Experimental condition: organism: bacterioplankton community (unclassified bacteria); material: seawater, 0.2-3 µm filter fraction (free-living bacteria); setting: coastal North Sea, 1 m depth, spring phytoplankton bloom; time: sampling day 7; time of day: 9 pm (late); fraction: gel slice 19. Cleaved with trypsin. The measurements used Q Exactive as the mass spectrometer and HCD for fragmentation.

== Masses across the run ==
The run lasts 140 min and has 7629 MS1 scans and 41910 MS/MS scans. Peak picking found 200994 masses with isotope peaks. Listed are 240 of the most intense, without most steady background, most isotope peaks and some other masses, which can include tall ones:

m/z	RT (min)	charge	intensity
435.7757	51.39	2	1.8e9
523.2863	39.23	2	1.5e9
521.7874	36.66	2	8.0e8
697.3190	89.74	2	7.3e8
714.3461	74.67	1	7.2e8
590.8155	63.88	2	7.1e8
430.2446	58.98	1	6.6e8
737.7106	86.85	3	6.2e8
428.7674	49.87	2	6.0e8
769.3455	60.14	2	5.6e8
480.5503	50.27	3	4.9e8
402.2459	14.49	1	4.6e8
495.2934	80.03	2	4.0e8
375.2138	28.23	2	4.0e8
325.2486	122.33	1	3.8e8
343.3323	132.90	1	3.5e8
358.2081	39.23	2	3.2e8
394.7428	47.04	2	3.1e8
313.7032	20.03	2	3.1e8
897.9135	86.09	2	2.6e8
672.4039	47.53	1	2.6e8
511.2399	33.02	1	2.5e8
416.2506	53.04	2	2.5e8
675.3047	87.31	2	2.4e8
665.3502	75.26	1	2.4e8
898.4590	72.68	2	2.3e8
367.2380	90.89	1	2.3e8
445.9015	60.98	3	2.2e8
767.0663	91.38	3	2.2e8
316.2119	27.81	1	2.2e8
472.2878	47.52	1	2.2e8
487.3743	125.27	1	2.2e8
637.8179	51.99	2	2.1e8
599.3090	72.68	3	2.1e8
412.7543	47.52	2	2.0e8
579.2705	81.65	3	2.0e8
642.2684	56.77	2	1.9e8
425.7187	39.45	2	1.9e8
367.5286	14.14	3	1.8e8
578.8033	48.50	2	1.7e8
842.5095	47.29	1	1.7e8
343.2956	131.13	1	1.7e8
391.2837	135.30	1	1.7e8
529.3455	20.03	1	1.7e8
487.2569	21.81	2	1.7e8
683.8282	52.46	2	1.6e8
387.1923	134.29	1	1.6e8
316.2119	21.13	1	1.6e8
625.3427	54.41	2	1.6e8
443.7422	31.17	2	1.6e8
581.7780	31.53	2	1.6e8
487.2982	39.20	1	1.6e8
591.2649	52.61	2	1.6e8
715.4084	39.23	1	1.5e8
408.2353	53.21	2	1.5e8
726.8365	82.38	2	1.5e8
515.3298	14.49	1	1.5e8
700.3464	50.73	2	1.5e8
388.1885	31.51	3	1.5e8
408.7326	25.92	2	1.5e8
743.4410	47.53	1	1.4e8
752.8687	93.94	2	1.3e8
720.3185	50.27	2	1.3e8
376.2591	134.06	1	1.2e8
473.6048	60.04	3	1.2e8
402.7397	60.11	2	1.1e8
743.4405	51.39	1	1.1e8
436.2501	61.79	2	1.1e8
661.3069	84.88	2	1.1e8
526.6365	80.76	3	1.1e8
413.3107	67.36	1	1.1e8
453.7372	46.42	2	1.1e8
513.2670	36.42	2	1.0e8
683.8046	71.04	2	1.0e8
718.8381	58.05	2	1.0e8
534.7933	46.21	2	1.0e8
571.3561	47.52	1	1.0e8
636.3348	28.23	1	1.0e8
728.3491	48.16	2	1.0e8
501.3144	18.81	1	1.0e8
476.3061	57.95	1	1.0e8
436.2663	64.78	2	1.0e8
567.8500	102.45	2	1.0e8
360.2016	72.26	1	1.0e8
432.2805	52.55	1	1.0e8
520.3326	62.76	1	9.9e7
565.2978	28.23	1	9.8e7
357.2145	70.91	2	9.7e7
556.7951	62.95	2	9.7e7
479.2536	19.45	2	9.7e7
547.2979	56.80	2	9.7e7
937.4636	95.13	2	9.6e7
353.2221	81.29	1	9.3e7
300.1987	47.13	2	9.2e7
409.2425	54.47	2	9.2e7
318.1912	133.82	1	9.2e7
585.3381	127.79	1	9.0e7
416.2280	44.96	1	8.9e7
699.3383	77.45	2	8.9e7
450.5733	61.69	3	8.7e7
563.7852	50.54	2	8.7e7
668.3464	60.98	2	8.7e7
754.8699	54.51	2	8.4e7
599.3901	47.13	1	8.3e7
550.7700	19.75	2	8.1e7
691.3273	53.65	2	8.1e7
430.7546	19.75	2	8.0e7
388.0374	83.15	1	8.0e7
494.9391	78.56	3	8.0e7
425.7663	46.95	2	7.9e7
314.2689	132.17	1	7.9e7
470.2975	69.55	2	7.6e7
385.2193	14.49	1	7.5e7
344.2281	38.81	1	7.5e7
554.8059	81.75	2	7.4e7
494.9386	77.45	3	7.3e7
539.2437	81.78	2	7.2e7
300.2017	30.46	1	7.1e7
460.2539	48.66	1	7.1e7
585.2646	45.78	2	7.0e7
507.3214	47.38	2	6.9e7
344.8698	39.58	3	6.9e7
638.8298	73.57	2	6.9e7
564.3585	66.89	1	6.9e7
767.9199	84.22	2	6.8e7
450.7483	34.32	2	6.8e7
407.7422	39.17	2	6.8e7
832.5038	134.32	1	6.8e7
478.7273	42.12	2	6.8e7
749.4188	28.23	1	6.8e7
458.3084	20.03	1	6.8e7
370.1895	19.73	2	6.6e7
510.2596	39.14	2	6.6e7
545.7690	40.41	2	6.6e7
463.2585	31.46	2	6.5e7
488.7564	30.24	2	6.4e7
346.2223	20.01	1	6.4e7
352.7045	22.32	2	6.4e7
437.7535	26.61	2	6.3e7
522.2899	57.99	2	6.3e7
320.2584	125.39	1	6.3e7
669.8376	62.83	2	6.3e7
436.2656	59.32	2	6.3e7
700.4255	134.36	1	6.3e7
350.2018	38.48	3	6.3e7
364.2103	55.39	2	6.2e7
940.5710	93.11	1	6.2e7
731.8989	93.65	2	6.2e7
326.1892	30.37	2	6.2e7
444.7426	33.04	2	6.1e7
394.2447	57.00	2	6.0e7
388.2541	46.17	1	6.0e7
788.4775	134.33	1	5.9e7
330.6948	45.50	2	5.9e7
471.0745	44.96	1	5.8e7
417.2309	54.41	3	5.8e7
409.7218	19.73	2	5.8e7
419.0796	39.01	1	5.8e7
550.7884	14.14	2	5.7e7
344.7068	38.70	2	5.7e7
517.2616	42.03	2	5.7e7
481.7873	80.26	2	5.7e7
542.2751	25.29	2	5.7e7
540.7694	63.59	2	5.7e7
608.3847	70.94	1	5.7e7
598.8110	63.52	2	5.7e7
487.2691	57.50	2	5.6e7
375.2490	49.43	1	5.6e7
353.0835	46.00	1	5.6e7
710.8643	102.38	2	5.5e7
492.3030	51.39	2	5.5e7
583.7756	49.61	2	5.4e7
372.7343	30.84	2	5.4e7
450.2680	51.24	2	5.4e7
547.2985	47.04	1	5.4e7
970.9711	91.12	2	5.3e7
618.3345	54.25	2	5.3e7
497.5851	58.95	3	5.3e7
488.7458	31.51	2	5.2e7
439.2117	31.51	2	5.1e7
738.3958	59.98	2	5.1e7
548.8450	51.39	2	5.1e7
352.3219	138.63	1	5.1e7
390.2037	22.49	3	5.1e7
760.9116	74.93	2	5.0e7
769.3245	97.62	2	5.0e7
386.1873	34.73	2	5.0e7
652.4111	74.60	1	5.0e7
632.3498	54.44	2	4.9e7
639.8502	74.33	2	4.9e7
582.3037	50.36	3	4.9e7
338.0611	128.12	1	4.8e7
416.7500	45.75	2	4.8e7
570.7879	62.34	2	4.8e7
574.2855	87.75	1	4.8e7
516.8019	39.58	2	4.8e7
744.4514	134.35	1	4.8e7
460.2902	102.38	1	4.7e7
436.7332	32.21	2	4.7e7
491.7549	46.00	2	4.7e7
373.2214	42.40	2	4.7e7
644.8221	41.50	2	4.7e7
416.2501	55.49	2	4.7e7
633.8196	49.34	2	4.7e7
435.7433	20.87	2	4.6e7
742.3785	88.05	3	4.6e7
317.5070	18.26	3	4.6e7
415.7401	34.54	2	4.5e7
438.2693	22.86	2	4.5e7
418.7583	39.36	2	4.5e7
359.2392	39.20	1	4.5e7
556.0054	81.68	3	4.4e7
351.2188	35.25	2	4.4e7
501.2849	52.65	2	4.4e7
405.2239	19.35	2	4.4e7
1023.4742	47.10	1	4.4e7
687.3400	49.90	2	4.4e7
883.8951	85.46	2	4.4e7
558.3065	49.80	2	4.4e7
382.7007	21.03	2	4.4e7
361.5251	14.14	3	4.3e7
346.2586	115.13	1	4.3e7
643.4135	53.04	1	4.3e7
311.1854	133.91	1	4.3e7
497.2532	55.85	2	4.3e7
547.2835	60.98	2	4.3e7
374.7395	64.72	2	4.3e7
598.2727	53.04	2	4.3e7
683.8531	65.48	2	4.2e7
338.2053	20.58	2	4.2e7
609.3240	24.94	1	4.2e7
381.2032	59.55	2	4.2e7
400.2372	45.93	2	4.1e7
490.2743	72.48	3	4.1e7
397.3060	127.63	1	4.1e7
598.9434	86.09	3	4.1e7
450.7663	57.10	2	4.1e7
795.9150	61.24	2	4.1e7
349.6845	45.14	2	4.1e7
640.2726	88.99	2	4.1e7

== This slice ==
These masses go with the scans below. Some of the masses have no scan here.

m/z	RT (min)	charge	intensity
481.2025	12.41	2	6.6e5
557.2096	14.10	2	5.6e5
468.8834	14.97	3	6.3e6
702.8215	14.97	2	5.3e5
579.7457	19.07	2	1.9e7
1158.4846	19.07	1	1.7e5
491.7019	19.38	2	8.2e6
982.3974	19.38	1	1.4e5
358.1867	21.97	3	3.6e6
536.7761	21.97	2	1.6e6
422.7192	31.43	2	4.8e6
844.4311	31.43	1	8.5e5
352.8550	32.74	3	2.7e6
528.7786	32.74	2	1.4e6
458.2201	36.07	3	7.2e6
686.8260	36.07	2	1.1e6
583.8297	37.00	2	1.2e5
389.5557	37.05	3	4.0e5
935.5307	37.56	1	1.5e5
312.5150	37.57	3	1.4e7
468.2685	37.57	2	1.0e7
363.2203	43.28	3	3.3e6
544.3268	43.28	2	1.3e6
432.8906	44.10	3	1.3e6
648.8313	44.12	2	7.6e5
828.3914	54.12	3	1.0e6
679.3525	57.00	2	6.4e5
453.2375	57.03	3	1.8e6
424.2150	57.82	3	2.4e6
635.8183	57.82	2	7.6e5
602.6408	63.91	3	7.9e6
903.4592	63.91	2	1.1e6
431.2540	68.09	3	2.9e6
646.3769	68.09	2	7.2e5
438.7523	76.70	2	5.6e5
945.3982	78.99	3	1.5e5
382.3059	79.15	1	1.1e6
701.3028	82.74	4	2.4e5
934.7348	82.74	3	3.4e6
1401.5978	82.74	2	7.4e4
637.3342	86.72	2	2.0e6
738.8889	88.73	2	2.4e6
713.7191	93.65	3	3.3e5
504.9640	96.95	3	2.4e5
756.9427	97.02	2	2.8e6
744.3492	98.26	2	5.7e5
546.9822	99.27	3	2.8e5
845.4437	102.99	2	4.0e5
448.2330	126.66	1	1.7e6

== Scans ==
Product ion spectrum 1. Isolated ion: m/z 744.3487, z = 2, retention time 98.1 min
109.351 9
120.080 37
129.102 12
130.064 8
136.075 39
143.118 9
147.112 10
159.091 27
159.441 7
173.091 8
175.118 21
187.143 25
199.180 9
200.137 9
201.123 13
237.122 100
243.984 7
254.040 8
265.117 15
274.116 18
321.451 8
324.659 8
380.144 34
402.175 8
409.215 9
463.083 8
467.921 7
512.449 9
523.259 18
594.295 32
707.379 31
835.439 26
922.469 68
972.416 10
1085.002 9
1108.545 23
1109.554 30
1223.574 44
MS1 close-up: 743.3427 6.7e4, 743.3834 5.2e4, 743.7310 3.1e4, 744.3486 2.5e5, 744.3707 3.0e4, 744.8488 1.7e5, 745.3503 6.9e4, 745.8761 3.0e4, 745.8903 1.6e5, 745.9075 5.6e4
Ion assignments: 175.118 [y1 +R], 409.215 [y3 +FS], 523.259 [y4 +N], 594.295 [y5 +A], 707.379 [y6 +I], 835.439 [y7 +Q], 922.469 [y8 +S], 1108.545 [y9 +W], 1223.574 [y10 +D], 265.117 [b2 +TY], 380.144 [b3 +D], 237.122 [a2], 274.116 [internal WS], 402.175 [internal WSQ], 120.080 [Imm-F], 136.075 [Imm-Y], 159.091 [Imm-W], 1109.554 [y9 13C]
Suggested sequence: TYDWSQIANFSR
Certainty: 99%
Alternatives: -

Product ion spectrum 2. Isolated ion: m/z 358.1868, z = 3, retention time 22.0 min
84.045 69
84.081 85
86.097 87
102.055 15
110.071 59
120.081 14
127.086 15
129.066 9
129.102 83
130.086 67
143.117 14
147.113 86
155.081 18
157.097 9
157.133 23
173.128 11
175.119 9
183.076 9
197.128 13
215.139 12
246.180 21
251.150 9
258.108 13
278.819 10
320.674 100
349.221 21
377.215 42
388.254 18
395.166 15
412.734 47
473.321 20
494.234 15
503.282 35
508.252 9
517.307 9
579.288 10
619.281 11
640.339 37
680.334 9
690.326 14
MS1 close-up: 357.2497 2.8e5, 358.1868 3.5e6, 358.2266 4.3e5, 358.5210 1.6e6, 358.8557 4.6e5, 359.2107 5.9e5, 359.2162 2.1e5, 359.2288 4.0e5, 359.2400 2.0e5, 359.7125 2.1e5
Ion assignments: 147.113 [y1 +K], 246.180 [y2 +V], 388.254 [y4 +AA], 503.282 [y5 +D], 640.339 [y6 +H], 320.674 [y6²⁺], 377.215 [y7²⁺ +L], 412.734 [y8²⁺ +A], 129.102 [y1-H2O], 130.086 [y1-NH3], 251.150 [internal LH], 258.108 [internal DAA], 395.166 [internal HDAA], 84.081 [Imm-K-NH3], 86.097 [Imm-L/I], 110.071 [Imm-H]
Suggested sequence: M[Oxidation]TALHDAAVK
Certainty: 99%
Alternatives: -

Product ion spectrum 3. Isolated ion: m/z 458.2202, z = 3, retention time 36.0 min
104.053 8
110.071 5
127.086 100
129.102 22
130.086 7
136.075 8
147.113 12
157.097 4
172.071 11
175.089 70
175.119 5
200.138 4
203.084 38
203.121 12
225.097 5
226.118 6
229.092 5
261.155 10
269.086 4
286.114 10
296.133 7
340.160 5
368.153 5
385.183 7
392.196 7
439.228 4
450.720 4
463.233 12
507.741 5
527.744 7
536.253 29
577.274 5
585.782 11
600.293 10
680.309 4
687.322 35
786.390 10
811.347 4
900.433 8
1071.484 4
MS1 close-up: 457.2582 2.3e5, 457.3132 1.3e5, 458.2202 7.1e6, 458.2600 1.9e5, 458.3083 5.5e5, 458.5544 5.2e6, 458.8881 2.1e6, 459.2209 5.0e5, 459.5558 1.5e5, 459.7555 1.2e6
Ion assignments: 147.113 [y1 +K], 261.155 [y2 +N], 392.196 [y3 +M], 463.233 [y4 +A], 600.293 [y5 +H], 687.322 [y6 +S], 786.390 [y7 +V], 900.433 [y8 +N], 450.720 [y8²⁺], 507.741 [y9²⁺ +N], 536.253 [y10²⁺ +G], 585.782 [y11²⁺ +V], 203.084 [b2 +AM], 129.102 [y1-H2O], 130.086 [y1-NH3], 385.183 [y7-NH3²⁺], 527.744 [y10-NH3²⁺], 577.274 [y11-NH3²⁺], 175.089 [a2], 157.097 [internal VG], 172.071 [internal GN], 225.097 [internal SH], 229.092 [internal NN], 286.114 [internal GNN], 296.133 [internal SHA], 104.053 [Imm-M], 110.071 [Imm-H]
Suggested sequence: AMVGNNVSHAMNK
Certainty: 99%
Alternatives: -

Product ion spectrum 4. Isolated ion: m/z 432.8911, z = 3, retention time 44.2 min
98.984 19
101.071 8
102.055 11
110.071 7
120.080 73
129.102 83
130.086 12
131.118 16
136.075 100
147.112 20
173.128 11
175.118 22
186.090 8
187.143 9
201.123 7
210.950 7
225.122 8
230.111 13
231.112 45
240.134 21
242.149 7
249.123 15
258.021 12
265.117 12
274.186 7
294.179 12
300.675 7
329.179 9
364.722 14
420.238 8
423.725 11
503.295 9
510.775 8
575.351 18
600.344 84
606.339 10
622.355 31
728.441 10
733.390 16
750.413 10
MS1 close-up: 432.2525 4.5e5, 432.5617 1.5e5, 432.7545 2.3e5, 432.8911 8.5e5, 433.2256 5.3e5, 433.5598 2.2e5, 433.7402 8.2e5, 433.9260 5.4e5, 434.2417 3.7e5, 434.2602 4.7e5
Ion assignments: 175.118 [y1 +R], 274.186 [y2 +V], 503.295 [y4 +TQ], 600.344 [y5 +P], 300.675 [y5²⁺], 728.441 [y6 +K], 364.722 [y6²⁺], 510.775 [y8²⁺ +YE], 420.238 [y7-H2O²⁺], 102.055 [a1], 249.123 [a2], 230.111 [internal TQ], 329.179 [internal TQV], 101.071 [Imm-Q], 120.080 [Imm-F], 136.075 [Imm-Y]
Suggested sequence: EFYEKPTQVR
Certainty: 99%
Alternatives: -

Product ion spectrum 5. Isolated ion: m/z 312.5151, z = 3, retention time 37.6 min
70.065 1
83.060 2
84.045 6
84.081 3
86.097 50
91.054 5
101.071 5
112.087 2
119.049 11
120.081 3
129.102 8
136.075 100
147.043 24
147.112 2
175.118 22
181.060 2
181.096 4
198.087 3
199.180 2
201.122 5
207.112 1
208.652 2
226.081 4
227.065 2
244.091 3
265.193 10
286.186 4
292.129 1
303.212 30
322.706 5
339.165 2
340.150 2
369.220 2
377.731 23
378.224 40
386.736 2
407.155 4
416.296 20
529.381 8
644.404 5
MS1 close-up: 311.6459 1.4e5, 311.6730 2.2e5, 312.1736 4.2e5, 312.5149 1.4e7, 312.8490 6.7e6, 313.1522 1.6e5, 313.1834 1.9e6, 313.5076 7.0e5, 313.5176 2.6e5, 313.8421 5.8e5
Ion assignments: 175.118 [y1 +R], 303.212 [y2 +K], 416.296 [y3 +I], 208.652 [y3²⁺], 529.381 [y4 +L], 265.193 [y4²⁺], 644.404 [y5 +D], 322.706 [y5²⁺], 386.736 [y6²⁺ +Q], 292.129 [b2 +YQ], 407.155 [b3 +D], 286.186 [y2-NH3], 377.731 [y6-H2O²⁺], 378.224 [y6-NH3²⁺], 244.091 [internal QD], 84.045 [Imm-Q-NH3], 84.081 [Imm-K-NH3], 86.097 [Imm-L/I], 101.071 [Imm-Q], 112.087 [Imm-R-NH3], 136.075 [Imm-Y]
Suggested sequence: YQDLIKR
Certainty: 99%
Alternatives: -

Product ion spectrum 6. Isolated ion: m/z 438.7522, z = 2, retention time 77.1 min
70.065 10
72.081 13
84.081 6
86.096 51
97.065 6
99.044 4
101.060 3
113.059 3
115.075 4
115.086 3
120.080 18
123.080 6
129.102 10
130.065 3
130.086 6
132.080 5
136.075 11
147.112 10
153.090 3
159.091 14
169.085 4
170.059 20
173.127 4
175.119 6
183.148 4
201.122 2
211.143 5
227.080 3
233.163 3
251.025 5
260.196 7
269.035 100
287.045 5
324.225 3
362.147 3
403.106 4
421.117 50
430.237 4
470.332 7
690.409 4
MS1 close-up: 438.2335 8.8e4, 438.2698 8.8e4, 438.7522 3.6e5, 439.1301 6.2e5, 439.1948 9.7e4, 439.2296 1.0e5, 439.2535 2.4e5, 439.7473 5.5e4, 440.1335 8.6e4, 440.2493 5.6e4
Ion assignments: none made
Suggested sequence: no confident match

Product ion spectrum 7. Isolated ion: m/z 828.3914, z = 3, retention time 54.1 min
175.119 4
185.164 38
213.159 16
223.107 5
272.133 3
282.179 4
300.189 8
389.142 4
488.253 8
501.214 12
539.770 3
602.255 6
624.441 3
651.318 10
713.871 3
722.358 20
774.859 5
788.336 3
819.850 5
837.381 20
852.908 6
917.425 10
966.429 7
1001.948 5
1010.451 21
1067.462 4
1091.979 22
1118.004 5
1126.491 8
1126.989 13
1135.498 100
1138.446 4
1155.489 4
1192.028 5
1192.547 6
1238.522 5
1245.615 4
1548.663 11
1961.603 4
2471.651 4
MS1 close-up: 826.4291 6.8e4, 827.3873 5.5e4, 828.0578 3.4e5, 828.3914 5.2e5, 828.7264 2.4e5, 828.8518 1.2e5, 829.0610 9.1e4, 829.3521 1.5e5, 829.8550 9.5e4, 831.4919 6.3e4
Ion assignments: 175.119 [y1 +R], 488.253 [y4 +AQN], 651.318 [y5 +Y], 722.358 [y6 +A], 837.381 [y7 +D], 966.429 [y8 +E], 1238.522 [y11 +GTN], 774.859 [y15²⁺], 852.908 [y16²⁺ +R], 917.425 [y17²⁺ +E], 1010.451 [y19²⁺ +GE], 1091.979 [y20²⁺ +Y], 1135.498 [y21²⁺ +S], 1192.028 [y22²⁺ +I], 213.159 [b2 +VI], 300.189 [b3 +S], 272.133 [y2-NH3], 1001.948 [y19-NH3²⁺], 1126.491 [y21-H2O²⁺], 1126.989 [y21-NH3²⁺], 282.179 [b3-H2O], 185.164 [a2]
Suggested sequence: VISYGEERPAAAGTNEDAYAQNR as its M+1 isotope
Certainty: 99%
Alternatives: -

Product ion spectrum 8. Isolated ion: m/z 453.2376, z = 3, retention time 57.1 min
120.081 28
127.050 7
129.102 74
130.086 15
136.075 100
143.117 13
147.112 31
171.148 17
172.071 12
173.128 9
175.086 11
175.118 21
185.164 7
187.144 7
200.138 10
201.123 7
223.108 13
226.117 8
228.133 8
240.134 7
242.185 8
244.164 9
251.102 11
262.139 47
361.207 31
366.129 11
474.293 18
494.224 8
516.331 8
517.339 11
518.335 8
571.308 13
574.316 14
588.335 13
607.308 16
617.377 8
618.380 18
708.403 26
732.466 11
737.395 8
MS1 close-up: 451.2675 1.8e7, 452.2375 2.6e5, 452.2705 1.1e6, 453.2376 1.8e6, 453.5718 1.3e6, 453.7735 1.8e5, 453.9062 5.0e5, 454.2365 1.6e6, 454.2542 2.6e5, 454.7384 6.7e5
Ion assignments: 147.112 [y1 +K], 262.139 [y2 +D], 361.207 [y3 +V], 474.293 [y4 +L], 588.335 [y5 +N], 242.185 [b2 +LK], 607.308 [b5 +SYD], 129.102 [y1-H2O], 130.086 [y1-NH3], 571.308 [y5-NH3], 200.138 [internal NL-CO], 223.108 [internal SY-CO], 228.133 [internal NL], 251.102 [internal SY], 366.129 [internal SYD], 494.224 [internal KSYD], 136.075 [Imm-Y]
Suggested sequence: LKSYDYNLVDK
Certainty: 99%
Alternatives: -

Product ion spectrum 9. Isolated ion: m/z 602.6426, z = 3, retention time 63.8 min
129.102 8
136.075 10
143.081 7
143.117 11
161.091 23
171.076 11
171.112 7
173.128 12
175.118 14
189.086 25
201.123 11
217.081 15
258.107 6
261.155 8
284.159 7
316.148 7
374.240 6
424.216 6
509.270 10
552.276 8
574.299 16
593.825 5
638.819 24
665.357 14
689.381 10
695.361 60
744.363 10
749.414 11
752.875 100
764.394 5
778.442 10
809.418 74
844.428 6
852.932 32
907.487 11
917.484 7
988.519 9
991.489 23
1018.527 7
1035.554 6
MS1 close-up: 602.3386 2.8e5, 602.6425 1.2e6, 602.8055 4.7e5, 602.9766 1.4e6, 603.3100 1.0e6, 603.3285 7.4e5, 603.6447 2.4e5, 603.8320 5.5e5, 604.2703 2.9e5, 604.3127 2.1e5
Ion assignments: 175.118 [y1 +R], 991.489 [y8], 574.299 [y9²⁺ +R], 638.819 [y10²⁺ +E], 695.361 [y11²⁺ +I], 752.875 [y12²⁺ +D], 809.418 [y13²⁺ +L], 852.932 [y14²⁺ +S], 189.086 [b2 +TS], 744.363 [y12-NH3²⁺], 171.076 [b2-H2O], 284.159 [b3-H2O], 161.091 [a2], 173.128 [internal SL-CO], 201.123 [internal SL], 316.148 [internal SLD], 136.075 [Imm-Y]
Suggested sequence: TSLDIERPSYQNINR
Certainty: 99%
Alternatives: -

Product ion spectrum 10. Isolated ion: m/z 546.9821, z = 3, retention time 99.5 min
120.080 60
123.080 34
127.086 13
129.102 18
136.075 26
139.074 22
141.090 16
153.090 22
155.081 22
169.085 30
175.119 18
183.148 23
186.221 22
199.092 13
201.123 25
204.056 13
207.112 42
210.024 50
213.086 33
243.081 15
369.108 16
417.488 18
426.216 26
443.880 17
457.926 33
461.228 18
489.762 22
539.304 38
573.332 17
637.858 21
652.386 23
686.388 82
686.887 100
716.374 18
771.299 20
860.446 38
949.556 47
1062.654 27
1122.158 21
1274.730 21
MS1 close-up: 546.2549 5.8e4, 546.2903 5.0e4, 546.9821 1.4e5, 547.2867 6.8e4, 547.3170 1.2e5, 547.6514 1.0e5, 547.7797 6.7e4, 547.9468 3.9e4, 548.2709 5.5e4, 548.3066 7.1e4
Ion assignments: 175.119 [y1 +R], 426.216 [y3 +HN], 539.304 [y4 +L], 652.386 [y5 +L], 949.556 [y8 +PSL], 1062.654 [y9 +L], 1274.730 [y11 +PD], 637.858 [y11²⁺], 686.388 [y12²⁺ +P], 457.926 [y12³⁺], 686.887 [y12²⁺ 13C]
Suggested sequence: IGPPPDLPSLLLHNR
Certainty: 99%
Alternatives: -

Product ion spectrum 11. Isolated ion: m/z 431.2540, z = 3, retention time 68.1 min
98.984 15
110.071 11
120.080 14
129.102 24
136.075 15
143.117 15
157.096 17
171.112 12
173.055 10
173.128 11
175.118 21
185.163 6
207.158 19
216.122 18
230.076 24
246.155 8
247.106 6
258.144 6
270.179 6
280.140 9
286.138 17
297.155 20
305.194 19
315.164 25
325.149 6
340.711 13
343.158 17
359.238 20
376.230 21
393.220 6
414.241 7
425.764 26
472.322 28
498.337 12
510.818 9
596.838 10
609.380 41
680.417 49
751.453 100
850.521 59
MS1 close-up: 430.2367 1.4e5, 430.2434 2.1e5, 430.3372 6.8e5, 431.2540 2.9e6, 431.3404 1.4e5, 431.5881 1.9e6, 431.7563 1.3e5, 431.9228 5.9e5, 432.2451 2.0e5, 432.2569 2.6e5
Ion assignments: 175.118 [y1 +R], 246.155 [y2 +A], 359.238 [y3 +I], 472.322 [y4 +I], 609.380 [y5 +H], 305.194 [y5²⁺], 680.417 [y6 +A], 340.711 [y6²⁺], 751.453 [y7 +A], 376.230 [y7²⁺], 850.521 [y8 +V], 425.764 [y8²⁺], 510.818 [y10²⁺ +GL], 596.838 [y12²⁺ +GD], 157.096 [b2 +VG], 129.102 [a2], 143.117 [internal GL-CO], 171.112 [internal GL], 173.055 [internal GD], 230.076 [internal GDG], 270.179 [internal GLV], 280.140 [internal AAH], 286.138 [internal DGL], 343.158 [internal GDGL], 393.220 [internal AAHI], 110.071 [Imm-H]
Suggested sequence: VGDGLVAAHIIAR
Certainty: 90%
Alternatives: -

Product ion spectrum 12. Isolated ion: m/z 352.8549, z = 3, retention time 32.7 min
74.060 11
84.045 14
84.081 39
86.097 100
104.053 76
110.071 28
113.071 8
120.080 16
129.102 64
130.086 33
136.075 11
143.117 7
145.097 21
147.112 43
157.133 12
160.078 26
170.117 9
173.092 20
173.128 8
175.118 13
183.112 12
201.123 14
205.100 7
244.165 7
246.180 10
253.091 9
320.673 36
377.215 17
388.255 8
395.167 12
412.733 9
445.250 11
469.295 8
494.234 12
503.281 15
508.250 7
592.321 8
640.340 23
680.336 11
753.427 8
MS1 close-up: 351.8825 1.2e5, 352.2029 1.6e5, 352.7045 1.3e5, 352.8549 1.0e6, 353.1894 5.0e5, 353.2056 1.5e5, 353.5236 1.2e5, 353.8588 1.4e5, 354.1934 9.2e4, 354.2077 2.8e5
Compared with scan 2, the neutral mass is about 16.00 Da lighter. The peaks in common include scan 2's y1, y2, y4, y5, y6, y6²⁺, y7²⁺ and y8²⁺.
Ion assignments: 147.112 [y1 +K], 74.060 [y1²⁺], 246.180 [y2 +V], 388.255 [y4 +AA], 503.281 [y5 +D], 640.340 [y6 +H], 320.673 [y6²⁺], 753.427 [y7 +L], 377.215 [y7²⁺], 412.733 [y8²⁺ +A], 129.102 [y1-H2O], 130.086 [y1-NH3], 205.100 [a2], 145.097 [internal TA-CO], 173.092 [internal TA], 253.091 [internal HD], 395.167 [internal HDAA], 84.081 [Imm-K-NH3], 86.097 [Imm-L/I], 104.053 [Imm-M], 110.071 [Imm-H]
Suggested sequence: MTALHDAAVK
Certainty: 99%
Alternatives: -

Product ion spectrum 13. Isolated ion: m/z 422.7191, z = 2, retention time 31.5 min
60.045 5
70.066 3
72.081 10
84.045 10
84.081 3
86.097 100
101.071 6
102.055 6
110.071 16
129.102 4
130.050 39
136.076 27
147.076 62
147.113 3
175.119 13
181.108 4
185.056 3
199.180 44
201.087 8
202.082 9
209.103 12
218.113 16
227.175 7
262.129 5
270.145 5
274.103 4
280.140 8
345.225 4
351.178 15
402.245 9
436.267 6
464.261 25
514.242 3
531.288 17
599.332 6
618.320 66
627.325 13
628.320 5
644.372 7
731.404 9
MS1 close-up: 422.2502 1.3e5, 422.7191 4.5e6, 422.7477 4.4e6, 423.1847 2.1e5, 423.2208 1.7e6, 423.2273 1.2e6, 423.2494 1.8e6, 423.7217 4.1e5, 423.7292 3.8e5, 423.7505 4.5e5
Ion assignments: 147.076 [y1 +Q], 218.113 [y2 +A], 209.103 [b2 +HA], 280.140 [b3 +A], 351.178 [b4 +A], 464.261 [b5 +L], 627.325 [b6 +Y], 130.050 [y1-NH3], 201.087 [y2-NH3], 262.129 [b3-H2O], 181.108 [a2], 436.267 [a5], 599.332 [a6], 84.045 [Imm-Q-NH3], 86.097 [Imm-L/I], 101.071 [Imm-Q], 110.071 [Imm-H], 136.076 [Imm-Y]
Suggested sequence: HAAALYAQ
Certainty: 99%
Alternatives: -

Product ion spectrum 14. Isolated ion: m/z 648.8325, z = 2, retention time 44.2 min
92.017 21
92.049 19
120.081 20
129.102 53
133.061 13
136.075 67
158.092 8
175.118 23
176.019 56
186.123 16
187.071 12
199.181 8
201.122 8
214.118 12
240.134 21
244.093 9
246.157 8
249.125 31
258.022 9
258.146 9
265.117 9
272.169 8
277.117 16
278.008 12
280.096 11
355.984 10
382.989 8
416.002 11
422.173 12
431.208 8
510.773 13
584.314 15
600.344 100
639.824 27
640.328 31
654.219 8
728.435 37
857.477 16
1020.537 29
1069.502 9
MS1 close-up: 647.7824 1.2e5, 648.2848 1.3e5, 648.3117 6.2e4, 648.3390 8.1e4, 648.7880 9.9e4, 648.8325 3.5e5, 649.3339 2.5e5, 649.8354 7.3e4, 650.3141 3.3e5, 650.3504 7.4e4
The same neutral mass as scan 4, in a different charge state and at about the same time. Recurring here: that scan's y1, y5, y6 and y8²⁺.
Ion assignments: 175.118 [y1 +R], 600.344 [y5], 728.435 [y6 +K], 857.477 [y7 +E], 1020.537 [y8 +Y], 510.773 [y8²⁺], 584.314 [y9²⁺ +F], 277.117 [b2 +EF], 158.092 [y1-NH3], 422.173 [b3-H2O], 249.125 [a2], 639.824 [p-H2O²⁺], 120.081 [Imm-F], 136.075 [Imm-Y], 640.328 [p-H2O²⁺ 13C]
Suggested sequence: EFYEKPTQVR
Certainty: 99%
Alternatives: -

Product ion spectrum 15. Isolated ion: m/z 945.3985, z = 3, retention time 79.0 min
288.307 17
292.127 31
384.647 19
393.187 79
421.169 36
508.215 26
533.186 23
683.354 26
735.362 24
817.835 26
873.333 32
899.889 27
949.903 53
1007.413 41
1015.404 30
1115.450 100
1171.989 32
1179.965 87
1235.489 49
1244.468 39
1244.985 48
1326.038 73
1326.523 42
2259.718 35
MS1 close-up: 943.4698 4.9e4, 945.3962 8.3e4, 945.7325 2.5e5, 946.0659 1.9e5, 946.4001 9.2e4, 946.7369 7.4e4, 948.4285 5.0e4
Ion assignments: 393.187 [y2 +W[Dioxidation]R], 508.215 [y3 +D], 873.333 [y6 +SYD], 1015.404 [y8 +AA], 1244.468 [y10 +ND], 817.835 [y13²⁺ +YRA], 949.903 [y15²⁺ +TY], 1007.413 [y16²⁺ +D], 1115.450 [y18²⁺ +SE], 1179.965 [y19²⁺ +E], 384.647 [y5-H2O²⁺], 1235.489 [y20-NH3²⁺], 292.127 [internal YQ], 421.169 [internal YQE]
Suggested sequence: ALYQESEDTYYRANDAASYDDW[Dioxidation]R
Certainty: 40%
Alternatives: anything else (60%)

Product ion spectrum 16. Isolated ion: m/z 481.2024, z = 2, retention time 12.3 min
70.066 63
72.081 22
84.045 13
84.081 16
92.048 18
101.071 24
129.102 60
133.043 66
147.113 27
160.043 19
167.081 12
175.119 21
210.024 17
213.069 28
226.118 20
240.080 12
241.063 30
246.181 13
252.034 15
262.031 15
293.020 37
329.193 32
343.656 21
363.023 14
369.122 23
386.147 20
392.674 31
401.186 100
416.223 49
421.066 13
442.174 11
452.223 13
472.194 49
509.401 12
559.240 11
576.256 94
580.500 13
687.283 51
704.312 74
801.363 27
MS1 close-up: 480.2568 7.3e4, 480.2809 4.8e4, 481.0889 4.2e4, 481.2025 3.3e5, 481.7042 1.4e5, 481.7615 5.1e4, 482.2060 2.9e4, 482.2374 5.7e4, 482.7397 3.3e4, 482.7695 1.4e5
Ion assignments: 175.119 [y1 +R], 329.193 [y3 +GP], 416.223 [y4 +S], 576.256 [y5 +C[Carbamidomethyl]], 704.312 [y6 +Q], 801.363 [y7 +P], 401.186 [y7²⁺], 386.147 [b3 +C[Carbamidomethyl]PQ], 687.283 [y6-NH3], 343.656 [y6-H2O²⁺], 392.674 [y7-NH3²⁺], 240.080 [b2-H2O], 369.122 [b3-NH3], 133.043 [a1], 472.194 [p-H2O²⁺], 226.118 [internal PQ], 70.066 [Imm-P], 84.045 [Imm-Q-NH3], 101.071 [Imm-Q]
Suggested sequence: C[Carbamidomethyl]PQC[Carbamidomethyl]SGPR
Certainty: 99%
Alternatives: -

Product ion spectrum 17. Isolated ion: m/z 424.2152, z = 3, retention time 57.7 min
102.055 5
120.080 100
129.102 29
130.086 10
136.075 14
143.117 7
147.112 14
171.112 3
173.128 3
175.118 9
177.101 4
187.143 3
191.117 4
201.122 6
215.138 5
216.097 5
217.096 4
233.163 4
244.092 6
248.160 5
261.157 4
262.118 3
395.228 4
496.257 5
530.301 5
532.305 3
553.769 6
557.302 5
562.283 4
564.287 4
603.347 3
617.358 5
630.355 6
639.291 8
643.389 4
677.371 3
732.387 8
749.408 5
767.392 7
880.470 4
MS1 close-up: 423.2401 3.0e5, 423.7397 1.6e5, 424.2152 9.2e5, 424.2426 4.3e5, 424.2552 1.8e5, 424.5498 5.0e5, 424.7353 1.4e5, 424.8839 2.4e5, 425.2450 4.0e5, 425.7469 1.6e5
Ion assignments: 147.112 [y1 +K], 248.160 [y2 +T], 395.228 [y3 +F], 639.291 [y5 +DE], 767.392 [y6 +K], 880.470 [y7 +I], 562.283 [y9²⁺ +NE], 262.118 [b2 +FN], 129.102 [y1-H2O], 130.086 [y1-NH3], 496.257 [y8-H2O²⁺], 216.097 [internal NE-CO], 244.092 [internal NE], 102.055 [Imm-E], 120.080 [Imm-F]
Suggested sequence: FNEIKDEFTK
Certainty: 99%
Alternatives: -

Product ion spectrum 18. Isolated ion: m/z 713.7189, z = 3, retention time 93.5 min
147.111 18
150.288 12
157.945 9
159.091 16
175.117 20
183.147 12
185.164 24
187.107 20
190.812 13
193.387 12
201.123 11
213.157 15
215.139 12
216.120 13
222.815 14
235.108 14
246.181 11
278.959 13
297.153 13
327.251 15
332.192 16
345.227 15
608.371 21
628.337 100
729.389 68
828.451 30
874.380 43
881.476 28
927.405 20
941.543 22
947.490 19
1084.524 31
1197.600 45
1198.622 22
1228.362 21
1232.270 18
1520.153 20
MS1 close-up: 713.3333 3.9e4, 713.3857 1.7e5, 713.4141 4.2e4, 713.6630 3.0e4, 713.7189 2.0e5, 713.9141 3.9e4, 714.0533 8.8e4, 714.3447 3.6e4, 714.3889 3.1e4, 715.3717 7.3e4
Ion assignments: 147.111 [y1 +K], 332.192 [y3 +AN], 628.337 [y6 +PQA], 729.389 [y7 +T], 828.451 [y8 +V], 941.543 [y9 +L], 874.380 [b7], 1084.524 [b9 +PL], 1197.600 [b10 +L], 185.164 [internal LV-CO], 201.123 [internal VT], 213.157 [internal LV], 235.108 [internal AY], 297.153 [internal PQA], 159.091 [Imm-W]
Suggested sequence: TAYWNHTPLLLVTPQAANK as its M+1 isotope
Certainty: 90%
Alternatives: -

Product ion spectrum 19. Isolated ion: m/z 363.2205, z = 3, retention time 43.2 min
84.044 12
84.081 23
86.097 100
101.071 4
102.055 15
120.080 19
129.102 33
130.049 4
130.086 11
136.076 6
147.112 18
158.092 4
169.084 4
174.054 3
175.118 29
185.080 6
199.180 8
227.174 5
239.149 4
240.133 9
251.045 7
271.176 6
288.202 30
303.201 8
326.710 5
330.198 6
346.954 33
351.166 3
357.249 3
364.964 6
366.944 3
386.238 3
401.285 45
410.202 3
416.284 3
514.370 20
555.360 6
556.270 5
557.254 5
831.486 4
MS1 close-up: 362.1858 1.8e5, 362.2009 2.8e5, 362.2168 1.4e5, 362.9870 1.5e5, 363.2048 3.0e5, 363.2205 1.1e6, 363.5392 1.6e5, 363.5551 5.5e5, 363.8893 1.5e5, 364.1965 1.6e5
Ion assignments: 175.118 [y1 +R], 288.202 [y2 +I], 401.285 [y3 +L], 514.370 [y4 +L], 831.486 [y7 +STE], 158.092 [y1-NH3], 271.176 [y2-NH3], 239.149 [b2-H2O], 240.133 [b2-NH3], 120.080 [b2-H2O²⁺], 556.270 [b5-H2O], 557.254 [b5-NH3], 101.071 [a1], 199.180 [internal LL-CO], 227.174 [internal LL], 84.044 [Imm-E-H2O], 84.081 [Imm-K-NH3], 86.097 [Imm-L/I], 102.055 [Imm-E]
Suggested sequence: QKSTELLIR
Certainty: 85%
Alternatives: QKSTEILIR (10%)
These differ only by I and L, which have the same mass.

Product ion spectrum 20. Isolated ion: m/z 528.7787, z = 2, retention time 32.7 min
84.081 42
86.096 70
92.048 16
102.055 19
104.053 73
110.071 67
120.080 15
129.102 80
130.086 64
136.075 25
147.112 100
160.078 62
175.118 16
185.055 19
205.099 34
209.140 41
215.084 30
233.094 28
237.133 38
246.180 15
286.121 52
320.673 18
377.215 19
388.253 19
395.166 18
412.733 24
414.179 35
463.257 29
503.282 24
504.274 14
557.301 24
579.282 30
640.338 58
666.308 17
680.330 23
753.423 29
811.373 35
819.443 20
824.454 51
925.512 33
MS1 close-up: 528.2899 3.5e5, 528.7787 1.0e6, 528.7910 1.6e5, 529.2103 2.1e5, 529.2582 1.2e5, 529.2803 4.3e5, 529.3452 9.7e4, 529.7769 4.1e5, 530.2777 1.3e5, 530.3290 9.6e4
The same neutral mass as scan 12, at another charge and at about the same time. The peaks in common include scan 12's y2, y4, y5, y6, y6²⁺, y7, y7²⁺ and y8²⁺.
Ion assignments: 147.112 [y1 +K], 246.180 [y2 +V], 388.253 [y4 +AA], 503.282 [y5 +D], 640.338 [y6 +H], 320.673 [y6²⁺], 753.423 [y7 +L], 377.215 [y7²⁺], 824.454 [y8 +A], 412.733 [y8²⁺], 925.512 [y9 +T], 463.257 [y9²⁺], 233.094 [b2 +MT], 811.373 [b8], 129.102 [y1-H2O], 130.086 [y1-NH3], 215.084 [b2-H2O], 286.121 [b3-H2O], 205.099 [a2], 395.166 [internal HDAA], 84.081 [Imm-K-NH3], 86.096 [Imm-L/I], 104.053 [Imm-M], 110.071 [Imm-H]
Suggested sequence: MTALHDAAVK
Certainty: 99%
Alternatives: -

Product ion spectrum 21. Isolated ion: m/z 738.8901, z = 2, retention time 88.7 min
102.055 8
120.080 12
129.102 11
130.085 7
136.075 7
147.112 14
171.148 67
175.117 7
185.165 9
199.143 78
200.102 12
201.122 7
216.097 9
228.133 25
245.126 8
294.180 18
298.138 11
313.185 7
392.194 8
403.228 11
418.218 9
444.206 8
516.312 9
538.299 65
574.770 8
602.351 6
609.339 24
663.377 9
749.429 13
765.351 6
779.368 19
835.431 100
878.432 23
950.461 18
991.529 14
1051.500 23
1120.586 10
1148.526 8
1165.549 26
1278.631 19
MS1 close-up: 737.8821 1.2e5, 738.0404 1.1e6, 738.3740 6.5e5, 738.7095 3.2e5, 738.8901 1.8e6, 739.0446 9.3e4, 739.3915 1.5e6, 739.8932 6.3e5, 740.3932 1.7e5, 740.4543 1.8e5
Ion assignments: 147.112 [y1 +K], 294.180 [y2 +F], 538.299 [y4 +PF], 609.339 [y5 +A], 835.431 [y7 +PE], 418.218 [y7²⁺], 950.461 [y8 +D], 1051.500 [y9 +T], 1165.549 [y10 +N], 1278.631 [y11 +I], 199.143 [b2 +VV], 129.102 [y1-H2O], 130.085 [y1-NH3], 1148.526 [y10-NH3], 171.148 [a2], 216.097 [internal NT], 228.133 [internal IN], 245.126 [internal PF], 298.138 [internal PEA], 392.194 [internal PFF], 444.206 [internal INTD], 102.055 [Imm-E], 120.080 [Imm-F]
Suggested sequence: VVINTDPEAPFFK
Certainty: 99%
Alternatives: -
Likely interfering peptide: LGEHNIDVLEGNEQFINAAK (3+), giving 403.228 [y4], 516.312 [y5], 663.377 [y6], 779.368 [b7], 878.432 [b8]

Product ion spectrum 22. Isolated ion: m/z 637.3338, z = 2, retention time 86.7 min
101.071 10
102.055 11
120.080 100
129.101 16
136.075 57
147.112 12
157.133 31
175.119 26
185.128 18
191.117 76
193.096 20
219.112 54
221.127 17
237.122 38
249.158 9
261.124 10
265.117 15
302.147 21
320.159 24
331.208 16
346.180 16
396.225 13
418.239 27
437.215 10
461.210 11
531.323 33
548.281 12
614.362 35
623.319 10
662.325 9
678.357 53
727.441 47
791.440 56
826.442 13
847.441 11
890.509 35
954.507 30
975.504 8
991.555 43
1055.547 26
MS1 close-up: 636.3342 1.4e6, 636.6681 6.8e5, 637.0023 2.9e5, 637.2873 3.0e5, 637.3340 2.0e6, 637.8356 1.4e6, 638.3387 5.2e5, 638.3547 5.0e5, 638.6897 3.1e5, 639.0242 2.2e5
Ion assignments: 175.119 [y1 +R], 331.208 [y3 +GV], 418.239 [y4 +S], 531.323 [y5 +L], 678.357 [y6 +M[Oxidation]], 791.440 [y7 +L], 396.225 [y7²⁺], 954.507 [y8 +Y], 1055.547 [y9 +T], 219.112 [b2 +AF], 320.159 [b3 +T], 614.362 [y6-CH4SO], 727.441 [y7-CH4SO], 890.509 [y8-CH4SO], 991.555 [y9-CH4SO], 302.147 [b3-H2O], 191.117 [a2], 237.122 [internal TY-CO], 261.124 [internal LM[Oxidation]], 265.117 [internal TY], 120.080 [Imm-F], 136.075 [Imm-Y]
Suggested sequence: AFTYLM[Oxidation]LSGVR
Certainty: 99%
Alternatives: -

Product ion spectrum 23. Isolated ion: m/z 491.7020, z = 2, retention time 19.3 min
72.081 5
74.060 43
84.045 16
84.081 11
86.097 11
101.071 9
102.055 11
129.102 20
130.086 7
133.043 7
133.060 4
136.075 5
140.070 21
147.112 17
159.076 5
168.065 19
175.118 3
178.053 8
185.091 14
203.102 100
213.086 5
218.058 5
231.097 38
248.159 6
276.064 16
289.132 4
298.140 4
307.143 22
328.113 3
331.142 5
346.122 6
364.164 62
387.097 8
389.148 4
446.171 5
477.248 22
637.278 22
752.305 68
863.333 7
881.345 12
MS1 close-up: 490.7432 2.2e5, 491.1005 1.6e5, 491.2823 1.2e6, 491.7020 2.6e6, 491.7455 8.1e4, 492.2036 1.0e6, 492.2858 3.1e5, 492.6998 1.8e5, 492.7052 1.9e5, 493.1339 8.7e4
Ion assignments: 147.112 [y1 +K], 307.143 [y2 +C[Carbamidomethyl]], 364.164 [y3 +G], 477.248 [y4 +I], 637.278 [y5 +C[Carbamidomethyl]], 752.305 [y6 +D], 881.345 [y7 +E], 231.097 [b2 +TE], 346.122 [b3 +D], 129.102 [y1-H2O], 130.086 [y1-NH3], 289.132 [y2-H2O], 863.333 [y7-H2O], 213.086 [b2-H2O], 328.113 [b3-H2O], 74.060 [a1], 203.102 [a2], 218.058 [internal GC[Carbamidomethyl]], 276.064 [internal DC[Carbamidomethyl]], 331.142 [internal C[Carbamidomethyl]IG], 389.148 [internal DC[Carbamidomethyl]I], 446.171 [internal DC[Carbamidomethyl]IG], 84.045 [Imm-E-H2O], 84.081 [Imm-K-NH3], 86.097 [Imm-L/I], 102.055 [Imm-E], 133.043 [Imm-C(cam)]
Suggested sequence: TEDC[Carbamidomethyl]IGC[Carbamidomethyl]K
Certainty: 99%
Alternatives: -

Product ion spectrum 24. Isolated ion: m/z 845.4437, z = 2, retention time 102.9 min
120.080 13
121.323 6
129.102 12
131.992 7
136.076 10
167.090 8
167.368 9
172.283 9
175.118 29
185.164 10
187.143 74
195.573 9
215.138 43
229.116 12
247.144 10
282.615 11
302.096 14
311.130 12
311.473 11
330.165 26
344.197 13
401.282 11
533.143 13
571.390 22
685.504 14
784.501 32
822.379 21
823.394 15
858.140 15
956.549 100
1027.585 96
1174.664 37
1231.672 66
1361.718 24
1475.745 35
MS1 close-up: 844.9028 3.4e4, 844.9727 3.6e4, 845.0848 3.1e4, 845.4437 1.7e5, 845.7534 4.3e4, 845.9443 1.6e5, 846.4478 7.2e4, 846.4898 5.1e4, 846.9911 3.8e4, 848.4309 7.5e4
Ion assignments: 175.118 [y1 +R], 401.282 [y3 +LL], 571.390 [y5 +GI], 784.501 [y7 +NV], 956.549 [y9 +GD], 1027.585 [y10 +A], 1174.664 [y11 +F], 1231.672 [y12 +G], 1475.745 [y14 +DE], 215.138 [b2 +TL], 330.165 [b3 +D], 187.143 [a2], 229.116 [internal LD], 302.096 [internal DEG], 120.080 [Imm-F]
Suggested sequence: TLDEGFAGDNVGILLR
Certainty: 99%
Alternatives: -

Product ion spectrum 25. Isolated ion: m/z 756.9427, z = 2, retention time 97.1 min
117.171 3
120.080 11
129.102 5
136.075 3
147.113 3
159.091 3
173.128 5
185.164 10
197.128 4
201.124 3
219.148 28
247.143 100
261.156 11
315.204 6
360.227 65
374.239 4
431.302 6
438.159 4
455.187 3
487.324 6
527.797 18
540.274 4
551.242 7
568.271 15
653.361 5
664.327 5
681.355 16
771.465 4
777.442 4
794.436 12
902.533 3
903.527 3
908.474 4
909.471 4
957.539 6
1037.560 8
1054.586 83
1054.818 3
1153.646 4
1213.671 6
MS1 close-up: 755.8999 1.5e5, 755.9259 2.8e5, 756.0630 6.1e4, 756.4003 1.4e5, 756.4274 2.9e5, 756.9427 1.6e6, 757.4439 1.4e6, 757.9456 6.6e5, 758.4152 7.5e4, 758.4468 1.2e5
Ion assignments: 147.113 [y1 +K], 261.156 [y2 +N], 374.239 [y3 +I], 487.324 [y4 +I], 771.465 [y7 +GNL], 957.539 [y9 +GE], 1054.586 [y10 +P], 527.797 [y10²⁺], 1153.646 [y11 +V], 247.143 [b2 +VF], 360.227 [b3 +L], 129.102 [y1-H2O], 1037.560 [y10-NH3], 219.148 [a2], 197.128 [internal VP], 455.187 [internal PGEGN], 568.271 [internal PGEGNL], 120.080 [Imm-F]
Suggested sequence: VFLVPGEGNLIINK
Certainty: 99%
Alternatives: -

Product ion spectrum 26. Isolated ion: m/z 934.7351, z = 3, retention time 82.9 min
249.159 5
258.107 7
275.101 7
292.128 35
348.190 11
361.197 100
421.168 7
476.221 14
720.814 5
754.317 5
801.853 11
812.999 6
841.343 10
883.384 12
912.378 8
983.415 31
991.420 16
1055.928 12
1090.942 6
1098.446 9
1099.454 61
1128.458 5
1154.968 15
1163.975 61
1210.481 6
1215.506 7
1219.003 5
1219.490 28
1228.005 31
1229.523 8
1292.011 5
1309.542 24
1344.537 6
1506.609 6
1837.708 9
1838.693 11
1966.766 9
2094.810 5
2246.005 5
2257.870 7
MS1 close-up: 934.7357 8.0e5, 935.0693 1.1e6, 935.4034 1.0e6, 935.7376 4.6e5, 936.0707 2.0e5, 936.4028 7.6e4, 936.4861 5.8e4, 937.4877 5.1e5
Ion assignments: 361.197 [y2 +WR], 476.221 [y3 +D], 754.317 [y5 +YD], 841.343 [y6 +S], 912.378 [y7 +A], 983.415 [y8 +A], 1098.446 [y9 +D], 801.853 [y13²⁺], 883.384 [y14²⁺ +Y], 991.420 [y16²⁺ +DT], 1055.928 [y17²⁺ +E], 1099.454 [y18²⁺ +S], 1228.005 [y20²⁺ +QE], 1309.542 [y21²⁺ +Y], 348.190 [b3 +ALY], 1163.975 [b20²⁺], 1090.942 [y18-NH3²⁺], 1219.003 [y20-H2O²⁺], 1219.490 [y20-NH3²⁺], 1154.968 [b20-H2O²⁺], 258.107 [internal QE], 292.128 [internal YQ], 421.168 [internal YQE]
Suggested sequence: ALYQESEDTYYRANDAASYDDWR
Certainty: 99%
Alternatives: -

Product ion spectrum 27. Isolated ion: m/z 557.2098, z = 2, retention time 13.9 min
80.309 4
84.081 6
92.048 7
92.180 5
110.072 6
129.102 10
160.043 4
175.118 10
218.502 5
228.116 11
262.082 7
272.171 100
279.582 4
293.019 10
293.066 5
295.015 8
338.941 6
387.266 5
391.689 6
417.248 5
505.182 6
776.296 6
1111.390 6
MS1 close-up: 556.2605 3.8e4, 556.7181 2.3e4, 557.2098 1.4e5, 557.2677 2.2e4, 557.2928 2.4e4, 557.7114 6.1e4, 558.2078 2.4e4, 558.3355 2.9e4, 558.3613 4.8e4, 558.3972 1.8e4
Ion assignments: 175.118 [y1 +R], 272.171 [y2 +P], 262.082 [b2 +NM[Oxidation]]
Suggested sequence: NM[Oxidation]M[Oxidation]C[Carbamidomethyl]ASDPR
Certainty: 90%
Alternatives: -

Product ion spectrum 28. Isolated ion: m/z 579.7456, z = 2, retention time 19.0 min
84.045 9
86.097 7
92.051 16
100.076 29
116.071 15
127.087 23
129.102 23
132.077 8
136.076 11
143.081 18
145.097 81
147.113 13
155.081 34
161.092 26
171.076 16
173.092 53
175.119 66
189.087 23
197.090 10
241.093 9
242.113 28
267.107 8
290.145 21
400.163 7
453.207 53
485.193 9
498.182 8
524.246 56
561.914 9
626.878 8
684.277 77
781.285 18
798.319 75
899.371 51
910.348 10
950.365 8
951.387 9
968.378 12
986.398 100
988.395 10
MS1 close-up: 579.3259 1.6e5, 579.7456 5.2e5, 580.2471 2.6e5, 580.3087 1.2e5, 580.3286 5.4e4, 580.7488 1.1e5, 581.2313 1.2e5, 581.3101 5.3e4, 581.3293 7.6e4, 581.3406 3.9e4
Ion assignments: 175.119 [y1 +R], 290.145 [y2 +D], 453.207 [y3 +Y], 524.246 [y4 +A], 684.277 [y5 +C[Carbamidomethyl]], 798.319 [y6 +N], 899.371 [y7 +T], 986.398 [y8 +S], 173.092 [b2 +AT], 781.285 [y6-NH3], 485.193 [y8-NH3²⁺], 155.081 [b2-H2O], 242.113 [b3-H2O], 145.097 [a2], 161.092 [internal TS-CO], 171.076 [internal TS-H2O], 189.087 [internal TS], 136.076 [Imm-Y]
Suggested sequence: ATSTNC[Carbamidomethyl]AYDR
Certainty: 99%
Alternatives: -

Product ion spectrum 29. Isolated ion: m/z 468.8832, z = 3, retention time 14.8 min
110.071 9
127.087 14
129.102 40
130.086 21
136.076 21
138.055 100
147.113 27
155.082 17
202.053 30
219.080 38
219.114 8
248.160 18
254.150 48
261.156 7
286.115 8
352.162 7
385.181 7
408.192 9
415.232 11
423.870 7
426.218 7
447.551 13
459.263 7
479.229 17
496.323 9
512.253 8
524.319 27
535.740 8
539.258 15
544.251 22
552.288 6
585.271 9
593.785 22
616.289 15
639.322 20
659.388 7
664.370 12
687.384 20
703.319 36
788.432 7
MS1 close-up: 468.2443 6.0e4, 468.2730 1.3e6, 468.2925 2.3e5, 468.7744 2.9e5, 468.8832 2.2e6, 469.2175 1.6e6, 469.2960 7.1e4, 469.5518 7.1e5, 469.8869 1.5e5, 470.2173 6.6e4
Ion assignments: 147.113 [y1 +K], 261.156 [y2 +N], 408.192 [y3 +M[Oxidation]], 479.229 [y4 +A], 616.289 [y5 +H], 703.319 [y6 +S], 352.162 [y6²⁺], 544.251 [y10²⁺], 593.785 [y11²⁺ +V], 219.080 [b2 +AM[Oxidation]], 129.102 [y1-H2O], 130.086 [y1-NH3], 415.232 [y4-CH4SO], 552.288 [y5-CH4SO], 639.322 [y6-CH4SO], 512.253 [y10-CH4SO²⁺], 535.740 [y10-NH3²⁺], 585.271 [y11-NH3²⁺], 155.082 [b2-CH4SO], 254.150 [b3-CH4SO], 539.258 [b6-CH4SO], 447.551 [p-CH4SO³⁺], 286.115 [internal GNN], 385.181 [internal VGNN], 110.071 [Imm-H]
Suggested sequence: AM[Oxidation]VGNNVSHAM[Oxidation]NK
Certainty: 99%
Alternatives: -

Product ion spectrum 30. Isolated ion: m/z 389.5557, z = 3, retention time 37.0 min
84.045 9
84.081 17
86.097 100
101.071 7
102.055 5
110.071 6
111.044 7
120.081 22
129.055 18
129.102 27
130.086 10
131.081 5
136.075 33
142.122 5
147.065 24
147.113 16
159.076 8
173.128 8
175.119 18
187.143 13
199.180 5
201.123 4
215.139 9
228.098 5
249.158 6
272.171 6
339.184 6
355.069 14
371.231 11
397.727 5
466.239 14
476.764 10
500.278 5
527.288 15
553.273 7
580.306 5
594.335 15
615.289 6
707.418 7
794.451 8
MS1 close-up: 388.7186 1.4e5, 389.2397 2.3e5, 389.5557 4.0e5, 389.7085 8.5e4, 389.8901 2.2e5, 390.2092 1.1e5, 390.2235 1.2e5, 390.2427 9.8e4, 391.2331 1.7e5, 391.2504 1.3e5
Ion assignments: 175.119 [y1 +R], 466.239 [y3 +YQ], 594.335 [y4 +K], 707.418 [y5 +L], 794.451 [y6 +S], 397.727 [y6²⁺], 476.764 [y8²⁺ +GT], 527.288 [y9²⁺ +T], 215.139 [b2 +LT], 187.143 [a2], 131.081 [internal TG-CO], 159.076 [internal TG], 173.128 [internal SL-CO], 201.123 [internal SL], 84.045 [Imm-Q-NH3], 84.081 [Imm-K-NH3], 86.097 [Imm-L/I], 101.071 [Imm-Q], 136.075 [Imm-Y]
Suggested sequence: LTGTSLKYQR
Certainty: 99%
Alternatives: -

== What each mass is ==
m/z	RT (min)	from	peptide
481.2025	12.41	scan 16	C[Carbamidomethyl]PQC[Carbamidomethyl]SGPR
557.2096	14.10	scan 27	NM[Oxidation]M[Oxidation]C[Carbamidomethyl]ASDPR
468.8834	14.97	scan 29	AM[Oxidation]VGNNVSHAM[Oxidation]NK
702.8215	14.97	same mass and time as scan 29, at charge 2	AM[Oxidation]VGNNVSHAM[Oxidation]NK
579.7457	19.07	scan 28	ATSTNC[Carbamidomethyl]AYDR
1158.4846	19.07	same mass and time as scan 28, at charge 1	ATSTNC[Carbamidomethyl]AYDR
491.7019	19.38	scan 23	TEDC[Carbamidomethyl]IGC[Carbamidomethyl]K
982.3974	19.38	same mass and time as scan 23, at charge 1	TEDC[Carbamidomethyl]IGC[Carbamidomethyl]K
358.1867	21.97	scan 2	M[Oxidation]TALHDAAVK
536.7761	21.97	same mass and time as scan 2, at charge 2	M[Oxidation]TALHDAAVK
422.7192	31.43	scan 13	HAAALYAQ
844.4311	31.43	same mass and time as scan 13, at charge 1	HAAALYAQ
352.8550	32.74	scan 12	MTALHDAAVK
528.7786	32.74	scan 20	MTALHDAAVK
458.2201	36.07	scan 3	AMVGNNVSHAMNK
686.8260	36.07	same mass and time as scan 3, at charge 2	AMVGNNVSHAMNK
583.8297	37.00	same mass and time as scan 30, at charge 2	LTGTSLKYQR
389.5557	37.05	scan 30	LTGTSLKYQR
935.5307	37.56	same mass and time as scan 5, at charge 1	YQDLIKR
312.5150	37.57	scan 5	YQDLIKR
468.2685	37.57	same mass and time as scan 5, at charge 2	YQDLIKR
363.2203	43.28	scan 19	QKSTELLIR
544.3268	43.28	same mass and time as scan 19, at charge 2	QKSTELLIR
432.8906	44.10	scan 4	EFYEKPTQVR
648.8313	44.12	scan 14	EFYEKPTQVR
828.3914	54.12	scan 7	VISYGEERPAAAGTNEDAYAQNR as its M+1 isotope
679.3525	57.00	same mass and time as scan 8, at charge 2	LKSYDYNLVDK
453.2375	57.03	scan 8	LKSYDYNLVDK
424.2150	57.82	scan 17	FNEIKDEFTK
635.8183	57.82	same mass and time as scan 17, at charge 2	FNEIKDEFTK
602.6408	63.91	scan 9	TSLDIERPSYQNINR
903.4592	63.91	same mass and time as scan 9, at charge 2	TSLDIERPSYQNINR
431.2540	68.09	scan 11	VGDGLVAAHIIAR
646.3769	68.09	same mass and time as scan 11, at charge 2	VGDGLVAAHIIAR
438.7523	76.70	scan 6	unlabelled
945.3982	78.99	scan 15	ALYQESEDTYYRANDAASYDDW[Dioxidation]R (only a guess)
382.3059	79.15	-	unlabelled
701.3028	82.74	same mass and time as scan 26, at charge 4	ALYQESEDTYYRANDAASYDDWR
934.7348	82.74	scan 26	ALYQESEDTYYRANDAASYDDWR
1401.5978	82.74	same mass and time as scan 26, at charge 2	ALYQESEDTYYRANDAASYDDWR
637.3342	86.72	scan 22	AFTYLM[Oxidation]LSGVR
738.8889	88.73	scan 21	VVINTDPEAPFFK
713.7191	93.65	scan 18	TAYWNHTPLLLVTPQAANK as its M+1 isotope
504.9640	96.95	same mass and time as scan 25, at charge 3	VFLVPGEGNLIINK
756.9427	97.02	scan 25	VFLVPGEGNLIINK
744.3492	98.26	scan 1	TYDWSQIANFSR
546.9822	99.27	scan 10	IGPPPDLPSLLLHNR
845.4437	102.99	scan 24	TLDEGFAGDNVGILLR
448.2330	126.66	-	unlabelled